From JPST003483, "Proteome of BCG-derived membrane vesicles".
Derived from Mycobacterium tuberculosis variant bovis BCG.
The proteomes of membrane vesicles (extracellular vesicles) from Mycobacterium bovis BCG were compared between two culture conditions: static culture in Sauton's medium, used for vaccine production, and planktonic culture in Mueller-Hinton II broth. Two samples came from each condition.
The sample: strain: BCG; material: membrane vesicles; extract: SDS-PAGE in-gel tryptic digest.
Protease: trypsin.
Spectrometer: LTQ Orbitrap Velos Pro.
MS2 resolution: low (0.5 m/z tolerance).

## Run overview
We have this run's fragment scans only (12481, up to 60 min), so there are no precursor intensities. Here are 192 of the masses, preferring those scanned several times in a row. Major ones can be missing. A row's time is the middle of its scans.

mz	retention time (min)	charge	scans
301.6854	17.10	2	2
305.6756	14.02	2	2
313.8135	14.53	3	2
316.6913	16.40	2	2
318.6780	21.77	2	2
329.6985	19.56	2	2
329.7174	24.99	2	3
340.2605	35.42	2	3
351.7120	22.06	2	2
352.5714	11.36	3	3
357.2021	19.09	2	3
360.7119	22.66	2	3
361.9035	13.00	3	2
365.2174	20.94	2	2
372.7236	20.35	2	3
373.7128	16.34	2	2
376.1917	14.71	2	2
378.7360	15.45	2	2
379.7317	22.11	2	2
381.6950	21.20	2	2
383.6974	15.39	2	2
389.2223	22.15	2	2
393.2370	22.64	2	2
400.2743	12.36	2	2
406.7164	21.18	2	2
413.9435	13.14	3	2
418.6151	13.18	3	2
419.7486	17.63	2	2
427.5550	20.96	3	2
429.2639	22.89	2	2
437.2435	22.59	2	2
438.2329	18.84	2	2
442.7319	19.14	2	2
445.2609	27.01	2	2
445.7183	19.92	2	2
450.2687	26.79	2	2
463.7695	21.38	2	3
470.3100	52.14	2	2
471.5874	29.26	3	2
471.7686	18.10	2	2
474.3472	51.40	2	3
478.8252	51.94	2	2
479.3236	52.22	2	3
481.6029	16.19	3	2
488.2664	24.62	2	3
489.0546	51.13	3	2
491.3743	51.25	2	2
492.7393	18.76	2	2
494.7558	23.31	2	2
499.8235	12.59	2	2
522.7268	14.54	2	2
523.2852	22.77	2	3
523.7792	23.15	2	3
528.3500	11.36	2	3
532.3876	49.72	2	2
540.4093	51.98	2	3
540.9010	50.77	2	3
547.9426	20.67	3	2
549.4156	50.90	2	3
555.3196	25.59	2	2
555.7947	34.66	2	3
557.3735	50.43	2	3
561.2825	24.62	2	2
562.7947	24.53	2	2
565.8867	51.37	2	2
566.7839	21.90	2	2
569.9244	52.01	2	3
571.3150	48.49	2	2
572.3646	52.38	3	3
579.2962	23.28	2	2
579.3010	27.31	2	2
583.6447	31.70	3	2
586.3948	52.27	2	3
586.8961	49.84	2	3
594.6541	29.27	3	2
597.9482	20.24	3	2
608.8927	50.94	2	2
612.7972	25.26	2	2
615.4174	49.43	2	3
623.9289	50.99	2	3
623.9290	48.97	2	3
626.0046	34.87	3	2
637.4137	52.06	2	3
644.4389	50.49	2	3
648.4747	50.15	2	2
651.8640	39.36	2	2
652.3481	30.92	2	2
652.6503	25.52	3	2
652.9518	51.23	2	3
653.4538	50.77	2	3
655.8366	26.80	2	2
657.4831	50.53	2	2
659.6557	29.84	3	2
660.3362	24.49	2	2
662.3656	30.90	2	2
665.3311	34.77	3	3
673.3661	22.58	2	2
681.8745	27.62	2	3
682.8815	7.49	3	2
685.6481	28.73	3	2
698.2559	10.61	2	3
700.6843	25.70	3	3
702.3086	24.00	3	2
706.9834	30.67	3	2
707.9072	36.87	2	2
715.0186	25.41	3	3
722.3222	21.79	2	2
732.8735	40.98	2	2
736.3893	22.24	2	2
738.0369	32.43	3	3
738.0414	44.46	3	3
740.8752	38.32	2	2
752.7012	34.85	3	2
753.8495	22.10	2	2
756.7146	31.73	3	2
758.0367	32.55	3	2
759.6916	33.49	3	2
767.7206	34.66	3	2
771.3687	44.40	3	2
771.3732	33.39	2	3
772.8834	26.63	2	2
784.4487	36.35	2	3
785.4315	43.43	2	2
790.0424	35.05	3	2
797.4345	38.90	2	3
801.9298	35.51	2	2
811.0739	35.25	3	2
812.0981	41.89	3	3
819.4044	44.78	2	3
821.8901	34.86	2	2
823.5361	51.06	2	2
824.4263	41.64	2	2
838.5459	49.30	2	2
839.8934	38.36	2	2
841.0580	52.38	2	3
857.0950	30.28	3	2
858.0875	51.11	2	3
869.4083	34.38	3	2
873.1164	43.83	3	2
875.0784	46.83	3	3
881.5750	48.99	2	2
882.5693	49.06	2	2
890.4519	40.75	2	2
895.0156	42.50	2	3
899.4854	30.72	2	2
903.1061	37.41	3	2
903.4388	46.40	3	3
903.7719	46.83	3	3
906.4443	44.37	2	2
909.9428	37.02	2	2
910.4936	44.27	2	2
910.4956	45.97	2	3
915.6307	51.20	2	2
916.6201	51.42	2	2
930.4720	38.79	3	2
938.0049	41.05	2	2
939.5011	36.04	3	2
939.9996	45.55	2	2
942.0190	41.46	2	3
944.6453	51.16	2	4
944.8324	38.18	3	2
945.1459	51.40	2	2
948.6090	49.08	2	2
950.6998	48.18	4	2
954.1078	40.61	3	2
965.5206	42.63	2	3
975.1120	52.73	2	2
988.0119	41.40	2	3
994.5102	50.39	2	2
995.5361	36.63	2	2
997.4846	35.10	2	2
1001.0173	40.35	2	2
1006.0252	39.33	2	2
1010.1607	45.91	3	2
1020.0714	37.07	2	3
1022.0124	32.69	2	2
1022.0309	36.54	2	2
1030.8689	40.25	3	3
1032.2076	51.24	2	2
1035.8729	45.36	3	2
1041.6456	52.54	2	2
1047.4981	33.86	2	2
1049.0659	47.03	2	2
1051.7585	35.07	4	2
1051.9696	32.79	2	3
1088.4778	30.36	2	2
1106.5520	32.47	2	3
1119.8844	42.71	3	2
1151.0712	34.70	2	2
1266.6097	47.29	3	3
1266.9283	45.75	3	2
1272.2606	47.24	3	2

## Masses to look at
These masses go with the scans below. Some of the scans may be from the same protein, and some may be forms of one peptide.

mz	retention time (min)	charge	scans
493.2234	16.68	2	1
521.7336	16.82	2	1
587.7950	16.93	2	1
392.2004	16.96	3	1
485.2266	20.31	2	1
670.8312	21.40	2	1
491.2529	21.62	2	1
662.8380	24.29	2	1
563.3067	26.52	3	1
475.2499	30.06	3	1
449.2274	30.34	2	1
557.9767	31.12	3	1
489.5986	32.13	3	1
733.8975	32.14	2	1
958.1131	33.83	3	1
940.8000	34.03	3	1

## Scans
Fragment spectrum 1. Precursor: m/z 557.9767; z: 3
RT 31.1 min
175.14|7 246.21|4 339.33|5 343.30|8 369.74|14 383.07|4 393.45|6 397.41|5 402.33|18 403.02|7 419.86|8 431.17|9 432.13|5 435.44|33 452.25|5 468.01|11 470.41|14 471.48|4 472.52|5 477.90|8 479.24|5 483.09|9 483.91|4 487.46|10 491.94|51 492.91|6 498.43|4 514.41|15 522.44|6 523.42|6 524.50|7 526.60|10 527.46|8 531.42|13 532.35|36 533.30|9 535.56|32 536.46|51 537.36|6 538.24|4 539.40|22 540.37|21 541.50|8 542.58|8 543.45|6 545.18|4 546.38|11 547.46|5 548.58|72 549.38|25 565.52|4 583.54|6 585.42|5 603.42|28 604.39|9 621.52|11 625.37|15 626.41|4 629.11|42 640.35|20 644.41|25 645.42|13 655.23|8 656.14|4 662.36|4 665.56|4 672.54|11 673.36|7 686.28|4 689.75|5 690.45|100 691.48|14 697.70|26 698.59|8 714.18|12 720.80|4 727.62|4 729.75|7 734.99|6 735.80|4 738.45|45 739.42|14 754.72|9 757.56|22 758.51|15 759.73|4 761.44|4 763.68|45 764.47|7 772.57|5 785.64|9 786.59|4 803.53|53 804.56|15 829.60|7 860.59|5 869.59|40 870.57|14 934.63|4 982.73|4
Fragment ions:
246.21,y2
343.30,b3
369.74,b7^2
402.33,y8^2
431.17,y4
435.44,b8^2
468.01,y9^2
491.94,b9^2
524.50,y10^2
532.35,y5
533.30,y5 M+1
535.56,b10^2
585.42,y6-H2O
603.42,y6
604.39,y6 M+1
621.52,b12^2
625.37,b6
626.41,b6 M+1
665.56,y13^2
690.45,y7
691.48,y7 M+1
714.18,b14^2
738.45,b7
739.42,b7 M+1
763.68,b15^2
803.53,y8
804.56,y8 M+1
869.59,b8
870.57,b8 M+1
934.63,y9
982.73,b9
Candidate sequences: {"DVKPANIMISATNAVK": 0.99}

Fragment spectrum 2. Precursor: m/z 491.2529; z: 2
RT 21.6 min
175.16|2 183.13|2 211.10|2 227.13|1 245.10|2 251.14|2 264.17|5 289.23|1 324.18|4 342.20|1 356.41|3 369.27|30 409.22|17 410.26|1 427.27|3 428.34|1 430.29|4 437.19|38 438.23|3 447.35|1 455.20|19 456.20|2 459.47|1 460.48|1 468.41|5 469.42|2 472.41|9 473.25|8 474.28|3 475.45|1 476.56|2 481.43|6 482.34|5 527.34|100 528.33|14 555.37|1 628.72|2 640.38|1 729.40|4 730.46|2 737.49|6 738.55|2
Fragment ions:
264.17,y5^2
324.18,b3-H2O
369.27,y7^2
430.29,y4
437.19,b4-H2O
455.20,b4
456.20,b4 M+1
527.34,y5
528.33,y5 M+1
737.49,y7
738.55,y7 M+1
Candidate sequences: {"EDPIPPSAR": 0.99}

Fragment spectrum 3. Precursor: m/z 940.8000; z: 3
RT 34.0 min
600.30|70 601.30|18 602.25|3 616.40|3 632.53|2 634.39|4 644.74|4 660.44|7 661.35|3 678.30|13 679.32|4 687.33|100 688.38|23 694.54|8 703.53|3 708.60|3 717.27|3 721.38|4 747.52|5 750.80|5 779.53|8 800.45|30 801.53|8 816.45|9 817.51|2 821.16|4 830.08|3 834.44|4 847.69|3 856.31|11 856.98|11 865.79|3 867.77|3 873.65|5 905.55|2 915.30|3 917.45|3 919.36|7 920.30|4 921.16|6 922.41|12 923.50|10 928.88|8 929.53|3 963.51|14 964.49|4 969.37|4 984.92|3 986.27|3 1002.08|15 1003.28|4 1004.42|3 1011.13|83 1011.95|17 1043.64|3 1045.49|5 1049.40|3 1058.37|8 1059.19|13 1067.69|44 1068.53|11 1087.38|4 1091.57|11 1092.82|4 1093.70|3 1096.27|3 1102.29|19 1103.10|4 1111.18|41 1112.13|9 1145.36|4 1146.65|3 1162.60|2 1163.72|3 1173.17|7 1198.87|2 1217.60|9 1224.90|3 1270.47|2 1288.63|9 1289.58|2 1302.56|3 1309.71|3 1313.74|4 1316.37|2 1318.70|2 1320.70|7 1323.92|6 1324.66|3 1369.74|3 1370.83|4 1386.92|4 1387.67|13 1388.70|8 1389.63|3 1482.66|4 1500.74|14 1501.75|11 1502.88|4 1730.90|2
Fragment ions:
600.30,y5
601.30,y5 M+1
687.33,y6
688.38,y6 M+1
717.27,b8
800.45,y7
801.53,y7 M+1
816.45,b9
817.51,b9 M+1
917.45,b10
929.53,b20^2
963.51,y8
964.49,y8 M+1
1002.08,b21-H2O^2
1011.13,b21^2
1045.49,b11
1067.69,b22^2
1091.57,y9
1096.27,y21^2
1102.29,b23-H2O^2
1111.18,b23^2
1146.65,b12
1162.60,y10
1217.60,b13
1288.63,b14
1289.58,b14 M+1
1318.70,y26^2
1320.70,y12
1387.67,b15
1388.70,b15 M+1
1500.74,b16
1501.75,b16 M+1
Candidate sequences: {"AIADSGN(+0.98)SVTQTAAVIGTAQYLSPEQAR": 0.85}

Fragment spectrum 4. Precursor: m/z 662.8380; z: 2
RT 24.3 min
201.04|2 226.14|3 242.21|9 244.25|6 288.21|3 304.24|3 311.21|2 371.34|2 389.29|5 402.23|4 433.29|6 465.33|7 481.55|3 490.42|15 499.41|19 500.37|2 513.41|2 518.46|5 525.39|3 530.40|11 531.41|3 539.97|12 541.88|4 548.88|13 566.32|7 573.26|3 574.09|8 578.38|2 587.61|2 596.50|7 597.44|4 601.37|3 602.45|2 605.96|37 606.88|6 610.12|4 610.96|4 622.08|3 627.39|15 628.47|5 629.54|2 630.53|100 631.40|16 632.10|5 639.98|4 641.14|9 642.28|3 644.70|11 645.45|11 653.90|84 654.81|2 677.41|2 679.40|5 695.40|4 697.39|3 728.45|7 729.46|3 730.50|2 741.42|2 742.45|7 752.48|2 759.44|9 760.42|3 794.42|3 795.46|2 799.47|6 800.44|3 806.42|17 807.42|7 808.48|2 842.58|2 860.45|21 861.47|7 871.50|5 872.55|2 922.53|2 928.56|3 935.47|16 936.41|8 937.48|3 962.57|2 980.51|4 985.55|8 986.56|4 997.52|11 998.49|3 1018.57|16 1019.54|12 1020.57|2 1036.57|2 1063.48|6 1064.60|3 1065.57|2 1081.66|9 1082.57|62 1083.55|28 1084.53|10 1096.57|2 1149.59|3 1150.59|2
Fragment ions:
244.25,y2
465.33,b4
490.42,y9-H2O^2
499.41,y9^2
539.97,y10-H2O^2
548.88,y10^2
566.32,b5
630.53,y6
631.40,y6 M+1
653.90,precursor-H2O^2
677.41,b6-H2O
695.40,b6
741.42,y7-H2O
742.45,y7-NH3
752.48,b7
759.44,y7
760.42,y7 M+1
860.45,y8
861.47,y8 M+1
997.52,y9
998.49,y9 M+1
1063.48,b10-H2O
1064.60,b10-H2O M+1
1081.66,b10
1096.57,y10
Candidate sequences: {"DIVHTEGPMTPK": 0.90}

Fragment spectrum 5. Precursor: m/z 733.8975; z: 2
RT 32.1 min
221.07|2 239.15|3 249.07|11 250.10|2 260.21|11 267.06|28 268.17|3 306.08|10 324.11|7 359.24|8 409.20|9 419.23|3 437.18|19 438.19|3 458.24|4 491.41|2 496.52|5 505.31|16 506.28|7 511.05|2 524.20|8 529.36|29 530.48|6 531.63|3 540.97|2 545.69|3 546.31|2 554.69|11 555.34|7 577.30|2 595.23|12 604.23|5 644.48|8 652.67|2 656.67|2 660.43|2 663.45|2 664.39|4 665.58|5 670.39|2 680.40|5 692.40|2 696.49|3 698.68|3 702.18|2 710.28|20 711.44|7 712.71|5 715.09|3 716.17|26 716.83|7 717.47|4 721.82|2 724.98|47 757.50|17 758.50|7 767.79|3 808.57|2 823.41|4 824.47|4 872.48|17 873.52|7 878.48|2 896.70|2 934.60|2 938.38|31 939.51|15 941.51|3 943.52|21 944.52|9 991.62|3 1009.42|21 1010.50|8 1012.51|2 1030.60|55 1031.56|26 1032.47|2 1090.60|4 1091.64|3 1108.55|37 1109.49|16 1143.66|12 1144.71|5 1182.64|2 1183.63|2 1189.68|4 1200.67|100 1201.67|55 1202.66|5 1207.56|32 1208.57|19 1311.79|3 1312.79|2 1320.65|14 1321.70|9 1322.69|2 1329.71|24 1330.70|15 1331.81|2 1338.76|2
Fragment ions:
239.15,a2
249.07,b2-H2O
260.21,y2
267.06,b2
306.08,b3-H2O
324.11,b3
359.24,y3
409.20,a4
419.23,b4-H2O
437.18,b4
438.19,b4 M+1
458.24,y4
505.31,b10^2
524.20,b5
529.36,y5
530.48,y5 M+1
577.30,b6-H2O
595.23,b6
644.48,y6
710.28,b7
711.44,b7 M+1
724.98,precursor-H2O^2
757.50,y7
758.50,y7 M+1
823.41,b8
872.48,y8
873.52,y8 M+1
938.38,b9
939.51,b9 M+1
943.52,y9
944.52,y9 M+1
1009.42,b10
1010.50,b10 M+1
1012.51,y10-H2O
1030.60,y10
1031.56,y10 M+1
1108.55,b11
1109.49,b11 M+1
1143.66,y11
1144.71,y11 M+1
1182.64,y12-H2O
1183.63,y12-NH3
1200.67,y12
1201.67,y12 M+1
1207.56,b12
1208.57,b12 M+1
1320.65,b13
1321.70,b13 M+1
1329.71,y13
1330.70,y13 M+1
Candidate sequences: {"HEGLSADLDAVVLK": 0.99}

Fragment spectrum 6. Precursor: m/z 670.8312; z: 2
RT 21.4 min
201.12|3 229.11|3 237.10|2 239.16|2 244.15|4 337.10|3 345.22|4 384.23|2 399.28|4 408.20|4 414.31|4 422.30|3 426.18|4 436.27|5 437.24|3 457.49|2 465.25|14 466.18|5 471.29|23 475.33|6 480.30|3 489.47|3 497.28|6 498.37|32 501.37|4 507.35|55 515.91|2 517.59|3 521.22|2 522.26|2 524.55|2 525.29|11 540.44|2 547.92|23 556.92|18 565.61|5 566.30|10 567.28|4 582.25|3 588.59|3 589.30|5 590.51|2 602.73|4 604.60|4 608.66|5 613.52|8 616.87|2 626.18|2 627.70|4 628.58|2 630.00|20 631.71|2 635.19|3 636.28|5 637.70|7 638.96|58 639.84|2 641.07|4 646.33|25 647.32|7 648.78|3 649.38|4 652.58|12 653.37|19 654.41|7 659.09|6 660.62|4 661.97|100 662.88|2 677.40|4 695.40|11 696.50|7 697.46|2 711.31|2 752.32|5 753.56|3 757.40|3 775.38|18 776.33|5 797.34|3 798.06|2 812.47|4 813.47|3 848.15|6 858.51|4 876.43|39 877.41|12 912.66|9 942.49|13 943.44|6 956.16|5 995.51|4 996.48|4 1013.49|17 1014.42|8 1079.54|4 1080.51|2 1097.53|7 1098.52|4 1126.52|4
Against scan 4, the neutral mass is about 15.99 Da heavier. Shared peaks include scan 4's b4, b5, b6, b7 and y2. Moved by the same mass: that scan's b10 to 1097.53, y6 to 646.33, y7 to 775.38, y8 to 876.43, y9 to 1013.49.
Fragment ions:
201.12,a2
229.11,b2
244.15,y2
345.22,y3
465.25,b4
466.18,b4 M+1
498.37,y9-H2O^2
507.35,y9^2
547.92,y10-H2O^2
556.92,y10^2
566.30,b5
567.28,b5 M+1
589.30,y5
613.52,y11^2
646.33,y6
647.32,y6 M+1
661.97,precursor-H2O^2
677.40,b6-H2O
695.40,b6
752.32,b7
757.40,y7-H2O
775.38,y7
776.33,y7 M+1
858.51,y8-H2O
876.43,y8
877.41,y8 M+1
995.51,y9-H2O
1013.49,y9
1014.42,y9 M+1
1079.54,b10-H2O
1080.51,b10-H2O M+1
1097.53,b10
1098.52,b10 M+1
Candidate sequences: {"DIVHTEGPM(+15.99)TPK": 0.99}

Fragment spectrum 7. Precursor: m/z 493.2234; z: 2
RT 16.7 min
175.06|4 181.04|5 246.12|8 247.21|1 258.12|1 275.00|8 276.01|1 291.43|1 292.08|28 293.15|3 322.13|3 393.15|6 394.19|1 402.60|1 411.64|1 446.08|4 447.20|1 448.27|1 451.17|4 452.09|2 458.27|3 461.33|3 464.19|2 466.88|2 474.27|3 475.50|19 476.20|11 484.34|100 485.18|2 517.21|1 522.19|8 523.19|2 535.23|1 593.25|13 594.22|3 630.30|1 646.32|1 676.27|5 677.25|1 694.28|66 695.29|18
Fragment ions:
175.06,y1
275.00,b2-NH3
292.08,b2
322.13,y2
393.15,b3
394.19,b3 M+1
451.17,y3
452.09,y3 M+1
484.34,precursor-H2O^2
522.19,y4
523.19,y4 M+1
593.25,y5
594.22,y5 M+1
676.27,y6-H2O
694.28,y6
695.29,y6 M+1
Candidate sequences: {"YQTAAEM(+15.99)R": 0.99}

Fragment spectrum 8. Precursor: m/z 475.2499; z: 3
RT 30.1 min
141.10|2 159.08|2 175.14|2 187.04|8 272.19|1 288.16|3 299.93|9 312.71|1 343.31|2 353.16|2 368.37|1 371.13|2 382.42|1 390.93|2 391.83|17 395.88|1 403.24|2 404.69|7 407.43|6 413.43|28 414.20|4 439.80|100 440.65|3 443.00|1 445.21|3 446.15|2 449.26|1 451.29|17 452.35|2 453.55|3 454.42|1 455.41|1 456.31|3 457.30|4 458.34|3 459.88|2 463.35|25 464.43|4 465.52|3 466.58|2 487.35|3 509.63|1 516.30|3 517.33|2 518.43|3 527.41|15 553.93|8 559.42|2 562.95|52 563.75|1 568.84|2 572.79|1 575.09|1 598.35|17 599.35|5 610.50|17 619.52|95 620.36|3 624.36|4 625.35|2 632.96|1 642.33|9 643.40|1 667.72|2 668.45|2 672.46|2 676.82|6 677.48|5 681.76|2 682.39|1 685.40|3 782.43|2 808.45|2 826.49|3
Fragment ions:
187.04,b2
288.16,y2
299.93,y4^2
353.16,b4-H2O
371.13,b4
391.83,y6^2
413.43,y10^3 or b8^2
451.29,y3
452.35,y3 M+1
487.35,b9^2
527.41,y8^2 or b5
562.95,y9^2
598.35,y4
599.35,y4 M+1
610.50,y10-H2O^2
619.52,y10^2
624.36,b6-H2O
625.35,b6-H2O M+1
642.33,b6
643.40,b6 M+1
676.82,y11^2
685.40,y5
826.49,b8
Candidate sequences: {"ADLARDPSFYLR": 0.99}

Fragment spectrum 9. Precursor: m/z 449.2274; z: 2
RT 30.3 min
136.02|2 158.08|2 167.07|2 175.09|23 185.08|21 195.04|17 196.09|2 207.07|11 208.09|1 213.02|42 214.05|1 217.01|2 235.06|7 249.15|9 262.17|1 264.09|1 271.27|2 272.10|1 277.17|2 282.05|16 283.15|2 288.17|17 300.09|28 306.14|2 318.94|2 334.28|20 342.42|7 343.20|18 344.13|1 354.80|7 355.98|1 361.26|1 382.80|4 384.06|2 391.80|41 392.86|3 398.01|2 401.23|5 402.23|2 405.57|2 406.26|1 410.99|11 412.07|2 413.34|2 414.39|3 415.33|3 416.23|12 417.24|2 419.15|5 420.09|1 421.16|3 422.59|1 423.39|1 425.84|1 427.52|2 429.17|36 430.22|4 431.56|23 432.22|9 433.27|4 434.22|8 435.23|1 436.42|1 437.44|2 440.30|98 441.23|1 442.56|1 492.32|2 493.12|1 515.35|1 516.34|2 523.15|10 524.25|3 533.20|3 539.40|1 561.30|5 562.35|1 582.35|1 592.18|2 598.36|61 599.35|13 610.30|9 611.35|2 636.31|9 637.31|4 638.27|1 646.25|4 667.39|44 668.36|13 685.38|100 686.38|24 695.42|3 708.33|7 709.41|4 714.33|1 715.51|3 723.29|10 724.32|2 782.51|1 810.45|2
Compared with scan 8, the neutral mass is about 526.29 Da lighter. Recurring here: scan 8's y2, y4, y5 and y6^2. Shifted by that mass: that scan's b8 to 300.09 (b3 here).
Fragment ions:
158.08,y1-NH3
175.09,y1
185.08,a2
195.04,b2-H2O
213.02,b2
282.05,b3-H2O
288.17,y2
300.09,b3
334.28,y5-H2O^2
343.20,y5^2
391.80,y6^2
419.15,a4
429.17,b4-H2O
430.22,b4-H2O M+1
434.22,y3-NH3
435.23,y3-NH3 M+1
440.30,precursor-H2O^2
598.36,y4
599.35,y4 M+1
610.30,b5
611.35,b5 M+1
685.38,y5
686.38,y5 M+1
723.29,b6
724.32,b6 M+1
Candidate sequences: {"DPSFYLR": 0.95}

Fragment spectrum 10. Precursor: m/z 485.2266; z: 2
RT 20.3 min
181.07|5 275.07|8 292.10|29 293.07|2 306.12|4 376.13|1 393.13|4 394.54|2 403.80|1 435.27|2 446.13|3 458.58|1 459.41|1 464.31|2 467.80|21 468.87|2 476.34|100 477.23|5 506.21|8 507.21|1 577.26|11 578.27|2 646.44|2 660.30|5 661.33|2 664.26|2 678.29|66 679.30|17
Relative to scan 7, this peptide measures about 15.99 Da lighter. Recurring here: scan 7's b2 and b3. Moved by the same mass: scan 7's y2 to 306.12, y3 to 435.27, y4 to 506.21, y5 to 577.26, y6 to 678.29.
Fragment ions:
275.07,b2-NH3
292.10,b2
306.12,y2
376.13,b3-NH3
393.13,b3
435.27,y3
446.13,b4-H2O
476.34,precursor-H2O^2
506.21,y4
577.26,y5
578.27,y5 M+1
660.30,y6-H2O
664.26,b6
678.29,y6
679.30,y6 M+1
Candidate sequences: {"YQTAAEMR": 0.99}

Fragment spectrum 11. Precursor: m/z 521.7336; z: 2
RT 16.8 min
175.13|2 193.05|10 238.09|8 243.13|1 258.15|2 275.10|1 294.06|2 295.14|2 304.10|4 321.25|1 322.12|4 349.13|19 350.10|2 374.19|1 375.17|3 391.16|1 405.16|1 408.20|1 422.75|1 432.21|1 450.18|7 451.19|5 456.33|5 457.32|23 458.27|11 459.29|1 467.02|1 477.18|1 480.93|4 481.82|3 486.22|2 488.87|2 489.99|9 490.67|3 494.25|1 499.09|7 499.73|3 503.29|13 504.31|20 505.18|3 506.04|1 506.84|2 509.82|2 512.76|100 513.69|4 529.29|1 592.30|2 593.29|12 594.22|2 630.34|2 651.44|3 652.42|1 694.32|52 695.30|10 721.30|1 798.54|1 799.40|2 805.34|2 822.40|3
Relative to scan 7, this peptide measures about 57.02 Da heavier. Shared peaks include that scan's y2, y3, y5 and y6. Moved by the same mass: scan 7's b2 to 349.13, b3 to 450.18.
Fragment ions:
193.05,a1
304.10,y2-H2O
322.12,y2
349.13,b2
350.10,b2 M+1
450.18,b3
451.19,y3
503.29,b4-H2O
504.31,y4-H2O or b4-NH3
512.76,precursor-H2O^2
593.29,y5
594.22,y5 M+1
694.32,y6
695.30,y6 M+1
822.40,y7
Candidate sequences: {"(+57.02)-YQTAAEM(+15.99)R": 0.90}

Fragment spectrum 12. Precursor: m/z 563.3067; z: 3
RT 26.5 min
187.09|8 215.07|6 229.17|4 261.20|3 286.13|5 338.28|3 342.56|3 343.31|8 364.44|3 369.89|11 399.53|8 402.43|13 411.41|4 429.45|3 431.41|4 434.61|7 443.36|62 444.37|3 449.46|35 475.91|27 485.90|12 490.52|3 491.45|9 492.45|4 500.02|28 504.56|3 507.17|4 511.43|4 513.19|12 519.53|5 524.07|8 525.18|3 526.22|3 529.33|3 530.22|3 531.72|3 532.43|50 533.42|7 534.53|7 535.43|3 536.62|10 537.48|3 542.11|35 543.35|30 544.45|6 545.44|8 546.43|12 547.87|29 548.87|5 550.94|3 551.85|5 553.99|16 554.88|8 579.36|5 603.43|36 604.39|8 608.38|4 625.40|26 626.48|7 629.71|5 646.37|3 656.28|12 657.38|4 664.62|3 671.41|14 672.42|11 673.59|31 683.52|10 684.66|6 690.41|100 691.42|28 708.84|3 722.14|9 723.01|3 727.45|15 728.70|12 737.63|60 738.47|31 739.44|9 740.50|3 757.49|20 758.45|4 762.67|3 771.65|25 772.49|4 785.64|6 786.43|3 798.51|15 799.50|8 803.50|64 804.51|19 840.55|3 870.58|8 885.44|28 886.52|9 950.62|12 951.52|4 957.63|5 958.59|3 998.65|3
Compared with scan 1, the neutral mass is about 15.99 Da heavier. Recurring here: that scan's b3, b6, b7^2, y6, y7, y8 and y8^2. Shifted by that mass, divided by the ion's charge: that scan's b8 to 885.44, b8^2 to 443.36, b9 to 998.65, b9^2 to 500.02, b14^2 to 722.14.
Fragment ions:
215.07,b2
229.17,y2-NH3
343.31,b3
369.89,b7^2
402.43,y8^2
443.36,b8^2
475.91,y9^2
500.02,b9^2
511.43,b5
532.43,y5 or y10^2
603.43,y6
604.39,y6 M+1
608.38,b6-NH3
625.40,b6
626.48,b6 M+1
673.59,y13^2
690.41,y7
691.42,y7 M+1
722.14,b14^2
737.63,y14^2
771.65,b15^2
803.50,y8
804.51,y8 M+1
885.44,b8
886.52,b8 M+1
950.62,y9
951.52,y9 M+1
998.65,b9
Candidate sequences: {"DVKPANIM(+15.99)ISATNAVK": 0.99}

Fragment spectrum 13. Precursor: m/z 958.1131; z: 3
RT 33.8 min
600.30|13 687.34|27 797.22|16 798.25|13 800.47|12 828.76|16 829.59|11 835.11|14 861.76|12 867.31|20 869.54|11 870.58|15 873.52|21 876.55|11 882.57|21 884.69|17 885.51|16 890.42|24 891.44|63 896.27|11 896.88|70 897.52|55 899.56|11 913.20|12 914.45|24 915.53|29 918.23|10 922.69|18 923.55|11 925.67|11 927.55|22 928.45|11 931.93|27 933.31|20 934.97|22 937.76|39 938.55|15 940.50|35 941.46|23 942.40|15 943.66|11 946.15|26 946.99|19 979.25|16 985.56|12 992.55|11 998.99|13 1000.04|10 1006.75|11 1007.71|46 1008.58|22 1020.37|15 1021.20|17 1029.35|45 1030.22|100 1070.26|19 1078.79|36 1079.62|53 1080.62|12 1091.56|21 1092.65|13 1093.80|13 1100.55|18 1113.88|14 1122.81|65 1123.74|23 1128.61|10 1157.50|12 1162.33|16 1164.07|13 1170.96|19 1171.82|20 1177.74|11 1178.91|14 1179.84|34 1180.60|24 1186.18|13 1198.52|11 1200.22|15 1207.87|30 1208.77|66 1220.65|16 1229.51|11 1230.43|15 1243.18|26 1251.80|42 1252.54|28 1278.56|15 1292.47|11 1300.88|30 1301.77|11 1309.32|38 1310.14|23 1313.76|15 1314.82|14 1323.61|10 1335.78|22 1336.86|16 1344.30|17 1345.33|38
Fragment ions: -
Candidate sequences: unidentified

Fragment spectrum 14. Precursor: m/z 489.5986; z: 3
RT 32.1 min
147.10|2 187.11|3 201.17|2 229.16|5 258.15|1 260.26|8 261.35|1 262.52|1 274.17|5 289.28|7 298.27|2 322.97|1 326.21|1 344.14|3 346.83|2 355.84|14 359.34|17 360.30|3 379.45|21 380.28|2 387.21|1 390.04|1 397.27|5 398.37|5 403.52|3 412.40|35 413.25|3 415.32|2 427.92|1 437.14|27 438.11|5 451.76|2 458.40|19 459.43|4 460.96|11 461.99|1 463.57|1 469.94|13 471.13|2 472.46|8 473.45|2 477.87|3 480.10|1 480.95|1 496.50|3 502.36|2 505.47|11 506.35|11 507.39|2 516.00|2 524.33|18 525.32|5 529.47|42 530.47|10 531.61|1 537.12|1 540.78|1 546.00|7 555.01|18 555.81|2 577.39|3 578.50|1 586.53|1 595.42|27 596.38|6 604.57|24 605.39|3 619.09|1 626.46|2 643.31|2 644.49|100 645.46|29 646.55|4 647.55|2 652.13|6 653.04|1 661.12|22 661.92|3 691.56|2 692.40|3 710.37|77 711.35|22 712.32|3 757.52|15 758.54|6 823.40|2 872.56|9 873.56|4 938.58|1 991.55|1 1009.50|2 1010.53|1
Same neutral mass as scan 5, at another charge and at about the same time. The peaks in common include scan 5's b10^2, y2, y3, y4, y5, y6, y7 and y8.
Fragment ions:
147.10,y1
260.26,y2
298.27,b6^2
355.84,b7^2
359.34,y3
360.30,y3 M+1
379.45,y7^2
412.40,b8^2
437.14,y8^2 or b4
458.40,y4
459.43,y4 M+1
460.96,b9-H2O^2
469.94,b9^2
472.46,y9^2
505.47,b10^2
524.33,b5
525.32,b5 M+1
529.47,y5
530.47,y5 M+1
555.01,b11^2
577.39,b6-H2O
578.50,b6-H2O M+1
595.42,b6 or b12-H2O^2
604.57,b12^2
644.49,y6
645.46,y6 M+1
661.12,b13^2
692.40,b7-H2O
710.37,b7
711.35,b7 M+1
757.52,y7
758.54,y7 M+1
872.56,y8
873.56,y8 M+1
1009.50,b10
1010.53,b10 M+1
Candidate sequences: {"HEGLSADLDAVVLK": 0.99}

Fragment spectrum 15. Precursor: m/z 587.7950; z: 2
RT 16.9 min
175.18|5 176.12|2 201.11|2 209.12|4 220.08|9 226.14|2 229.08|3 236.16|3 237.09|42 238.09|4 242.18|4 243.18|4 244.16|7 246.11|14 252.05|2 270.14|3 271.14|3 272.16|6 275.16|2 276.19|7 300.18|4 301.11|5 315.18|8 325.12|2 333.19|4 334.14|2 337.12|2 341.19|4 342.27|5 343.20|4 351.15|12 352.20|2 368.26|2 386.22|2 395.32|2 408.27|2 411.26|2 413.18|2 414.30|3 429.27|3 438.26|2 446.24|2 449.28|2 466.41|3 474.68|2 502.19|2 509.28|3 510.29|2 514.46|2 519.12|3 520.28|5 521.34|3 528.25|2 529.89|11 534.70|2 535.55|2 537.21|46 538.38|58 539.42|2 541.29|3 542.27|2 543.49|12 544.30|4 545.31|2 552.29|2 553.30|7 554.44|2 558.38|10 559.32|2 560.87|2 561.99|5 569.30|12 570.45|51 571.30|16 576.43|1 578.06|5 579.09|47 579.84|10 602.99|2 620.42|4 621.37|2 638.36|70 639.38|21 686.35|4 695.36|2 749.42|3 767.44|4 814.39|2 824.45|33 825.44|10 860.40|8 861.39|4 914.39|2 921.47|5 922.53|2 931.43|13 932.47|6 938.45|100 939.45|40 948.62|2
Fragment ions:
209.12,a2
220.08,b2-NH3
237.09,b2
244.16,y2
315.18,y3
333.19,b3-H2O
351.15,b3
352.20,b3 M+1
408.27,b4
509.28,a5
520.28,b5-NH3
537.21,b5
538.38,y10^2
541.29,y5
579.09,precursor-H2O^2
620.42,y6-H2O
638.36,y6
639.38,y6 M+1
749.42,y7-H2O
767.44,y7
824.45,y8
825.44,y8 M+1
860.40,b8
861.39,b8 M+1
914.39,b9-NH3
921.47,y9-NH3
922.53,y9-NH3 M+1
931.43,b9
932.47,b9 M+1
938.45,y9
939.45,y9 M+1
Candidate sequences: {"VHNGEPPEAPK": 0.99}

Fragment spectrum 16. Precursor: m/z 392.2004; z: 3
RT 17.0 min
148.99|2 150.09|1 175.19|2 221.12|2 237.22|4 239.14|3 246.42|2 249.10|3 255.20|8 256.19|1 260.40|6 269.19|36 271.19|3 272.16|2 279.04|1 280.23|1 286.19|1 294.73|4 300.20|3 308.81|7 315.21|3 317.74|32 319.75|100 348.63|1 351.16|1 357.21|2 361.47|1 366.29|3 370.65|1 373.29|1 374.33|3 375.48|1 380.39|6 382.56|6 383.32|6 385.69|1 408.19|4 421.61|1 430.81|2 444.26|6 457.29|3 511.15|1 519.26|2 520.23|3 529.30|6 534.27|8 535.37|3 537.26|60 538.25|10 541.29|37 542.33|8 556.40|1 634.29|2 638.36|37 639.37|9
Same neutral mass as scan 15, in a different charge state and at about the same time. Recurring here: scan 15's b2, b4, b5, y3, y5 and y6.
Fragment ions:
237.22,b2
269.19,b5^2
271.19,y5^2
315.21,y3
317.74,b6^2
319.75,y6^2
366.29,b7^2
408.19,b4
444.26,y4
520.23,b5-NH3
537.26,b5
541.29,y5
542.33,y5 M+1
638.36,y6
639.37,y6 M+1
Candidate sequences: {"VHNGEPPEAPK": 0.99}

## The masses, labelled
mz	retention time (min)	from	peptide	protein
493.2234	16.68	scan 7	YQTAAEM(+15.99)R	pknB
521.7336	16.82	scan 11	(+57.02)-YQTAAEM(+15.99)R	pknB
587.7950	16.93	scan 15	VHNGEPPEAPK	pknB
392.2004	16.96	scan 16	VHNGEPPEAPK	pknB
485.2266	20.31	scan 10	YQTAAEMR	pknB
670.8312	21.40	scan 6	DIVHTEGPM(+15.99)TPK	pknB
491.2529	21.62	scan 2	EDPIPPSAR	pknB
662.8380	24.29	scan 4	DIVHTEGPMTPK	pknB
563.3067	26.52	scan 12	DVKPANIM(+15.99)ISATNAVK	pknB
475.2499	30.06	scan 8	ADLARDPSFYLR	pknB
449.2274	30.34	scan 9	DPSFYLR	pknB
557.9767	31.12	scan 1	DVKPANIMISATNAVK	pknB
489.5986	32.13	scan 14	HEGLSADLDAVVLK	pknB
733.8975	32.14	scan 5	HEGLSADLDAVVLK	pknB
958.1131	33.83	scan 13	unassigned	-
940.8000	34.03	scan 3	AIADSGN(+0.98)SVTQTAAVIGTAQYLSPEQAR	pknB

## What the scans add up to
- Scans 1, 2, 3, 4, 5, 6, 7, 8, 9, 10, 11, 12, 14, 15 and 16: 9 peptides of Serine/threonine-protein kinase PknB (pknB, P9WI81). These scans cover residues 44-55, 102-113, 138-153, 162-189, 231-253, 263-270 and 276-286 of its 626 residues.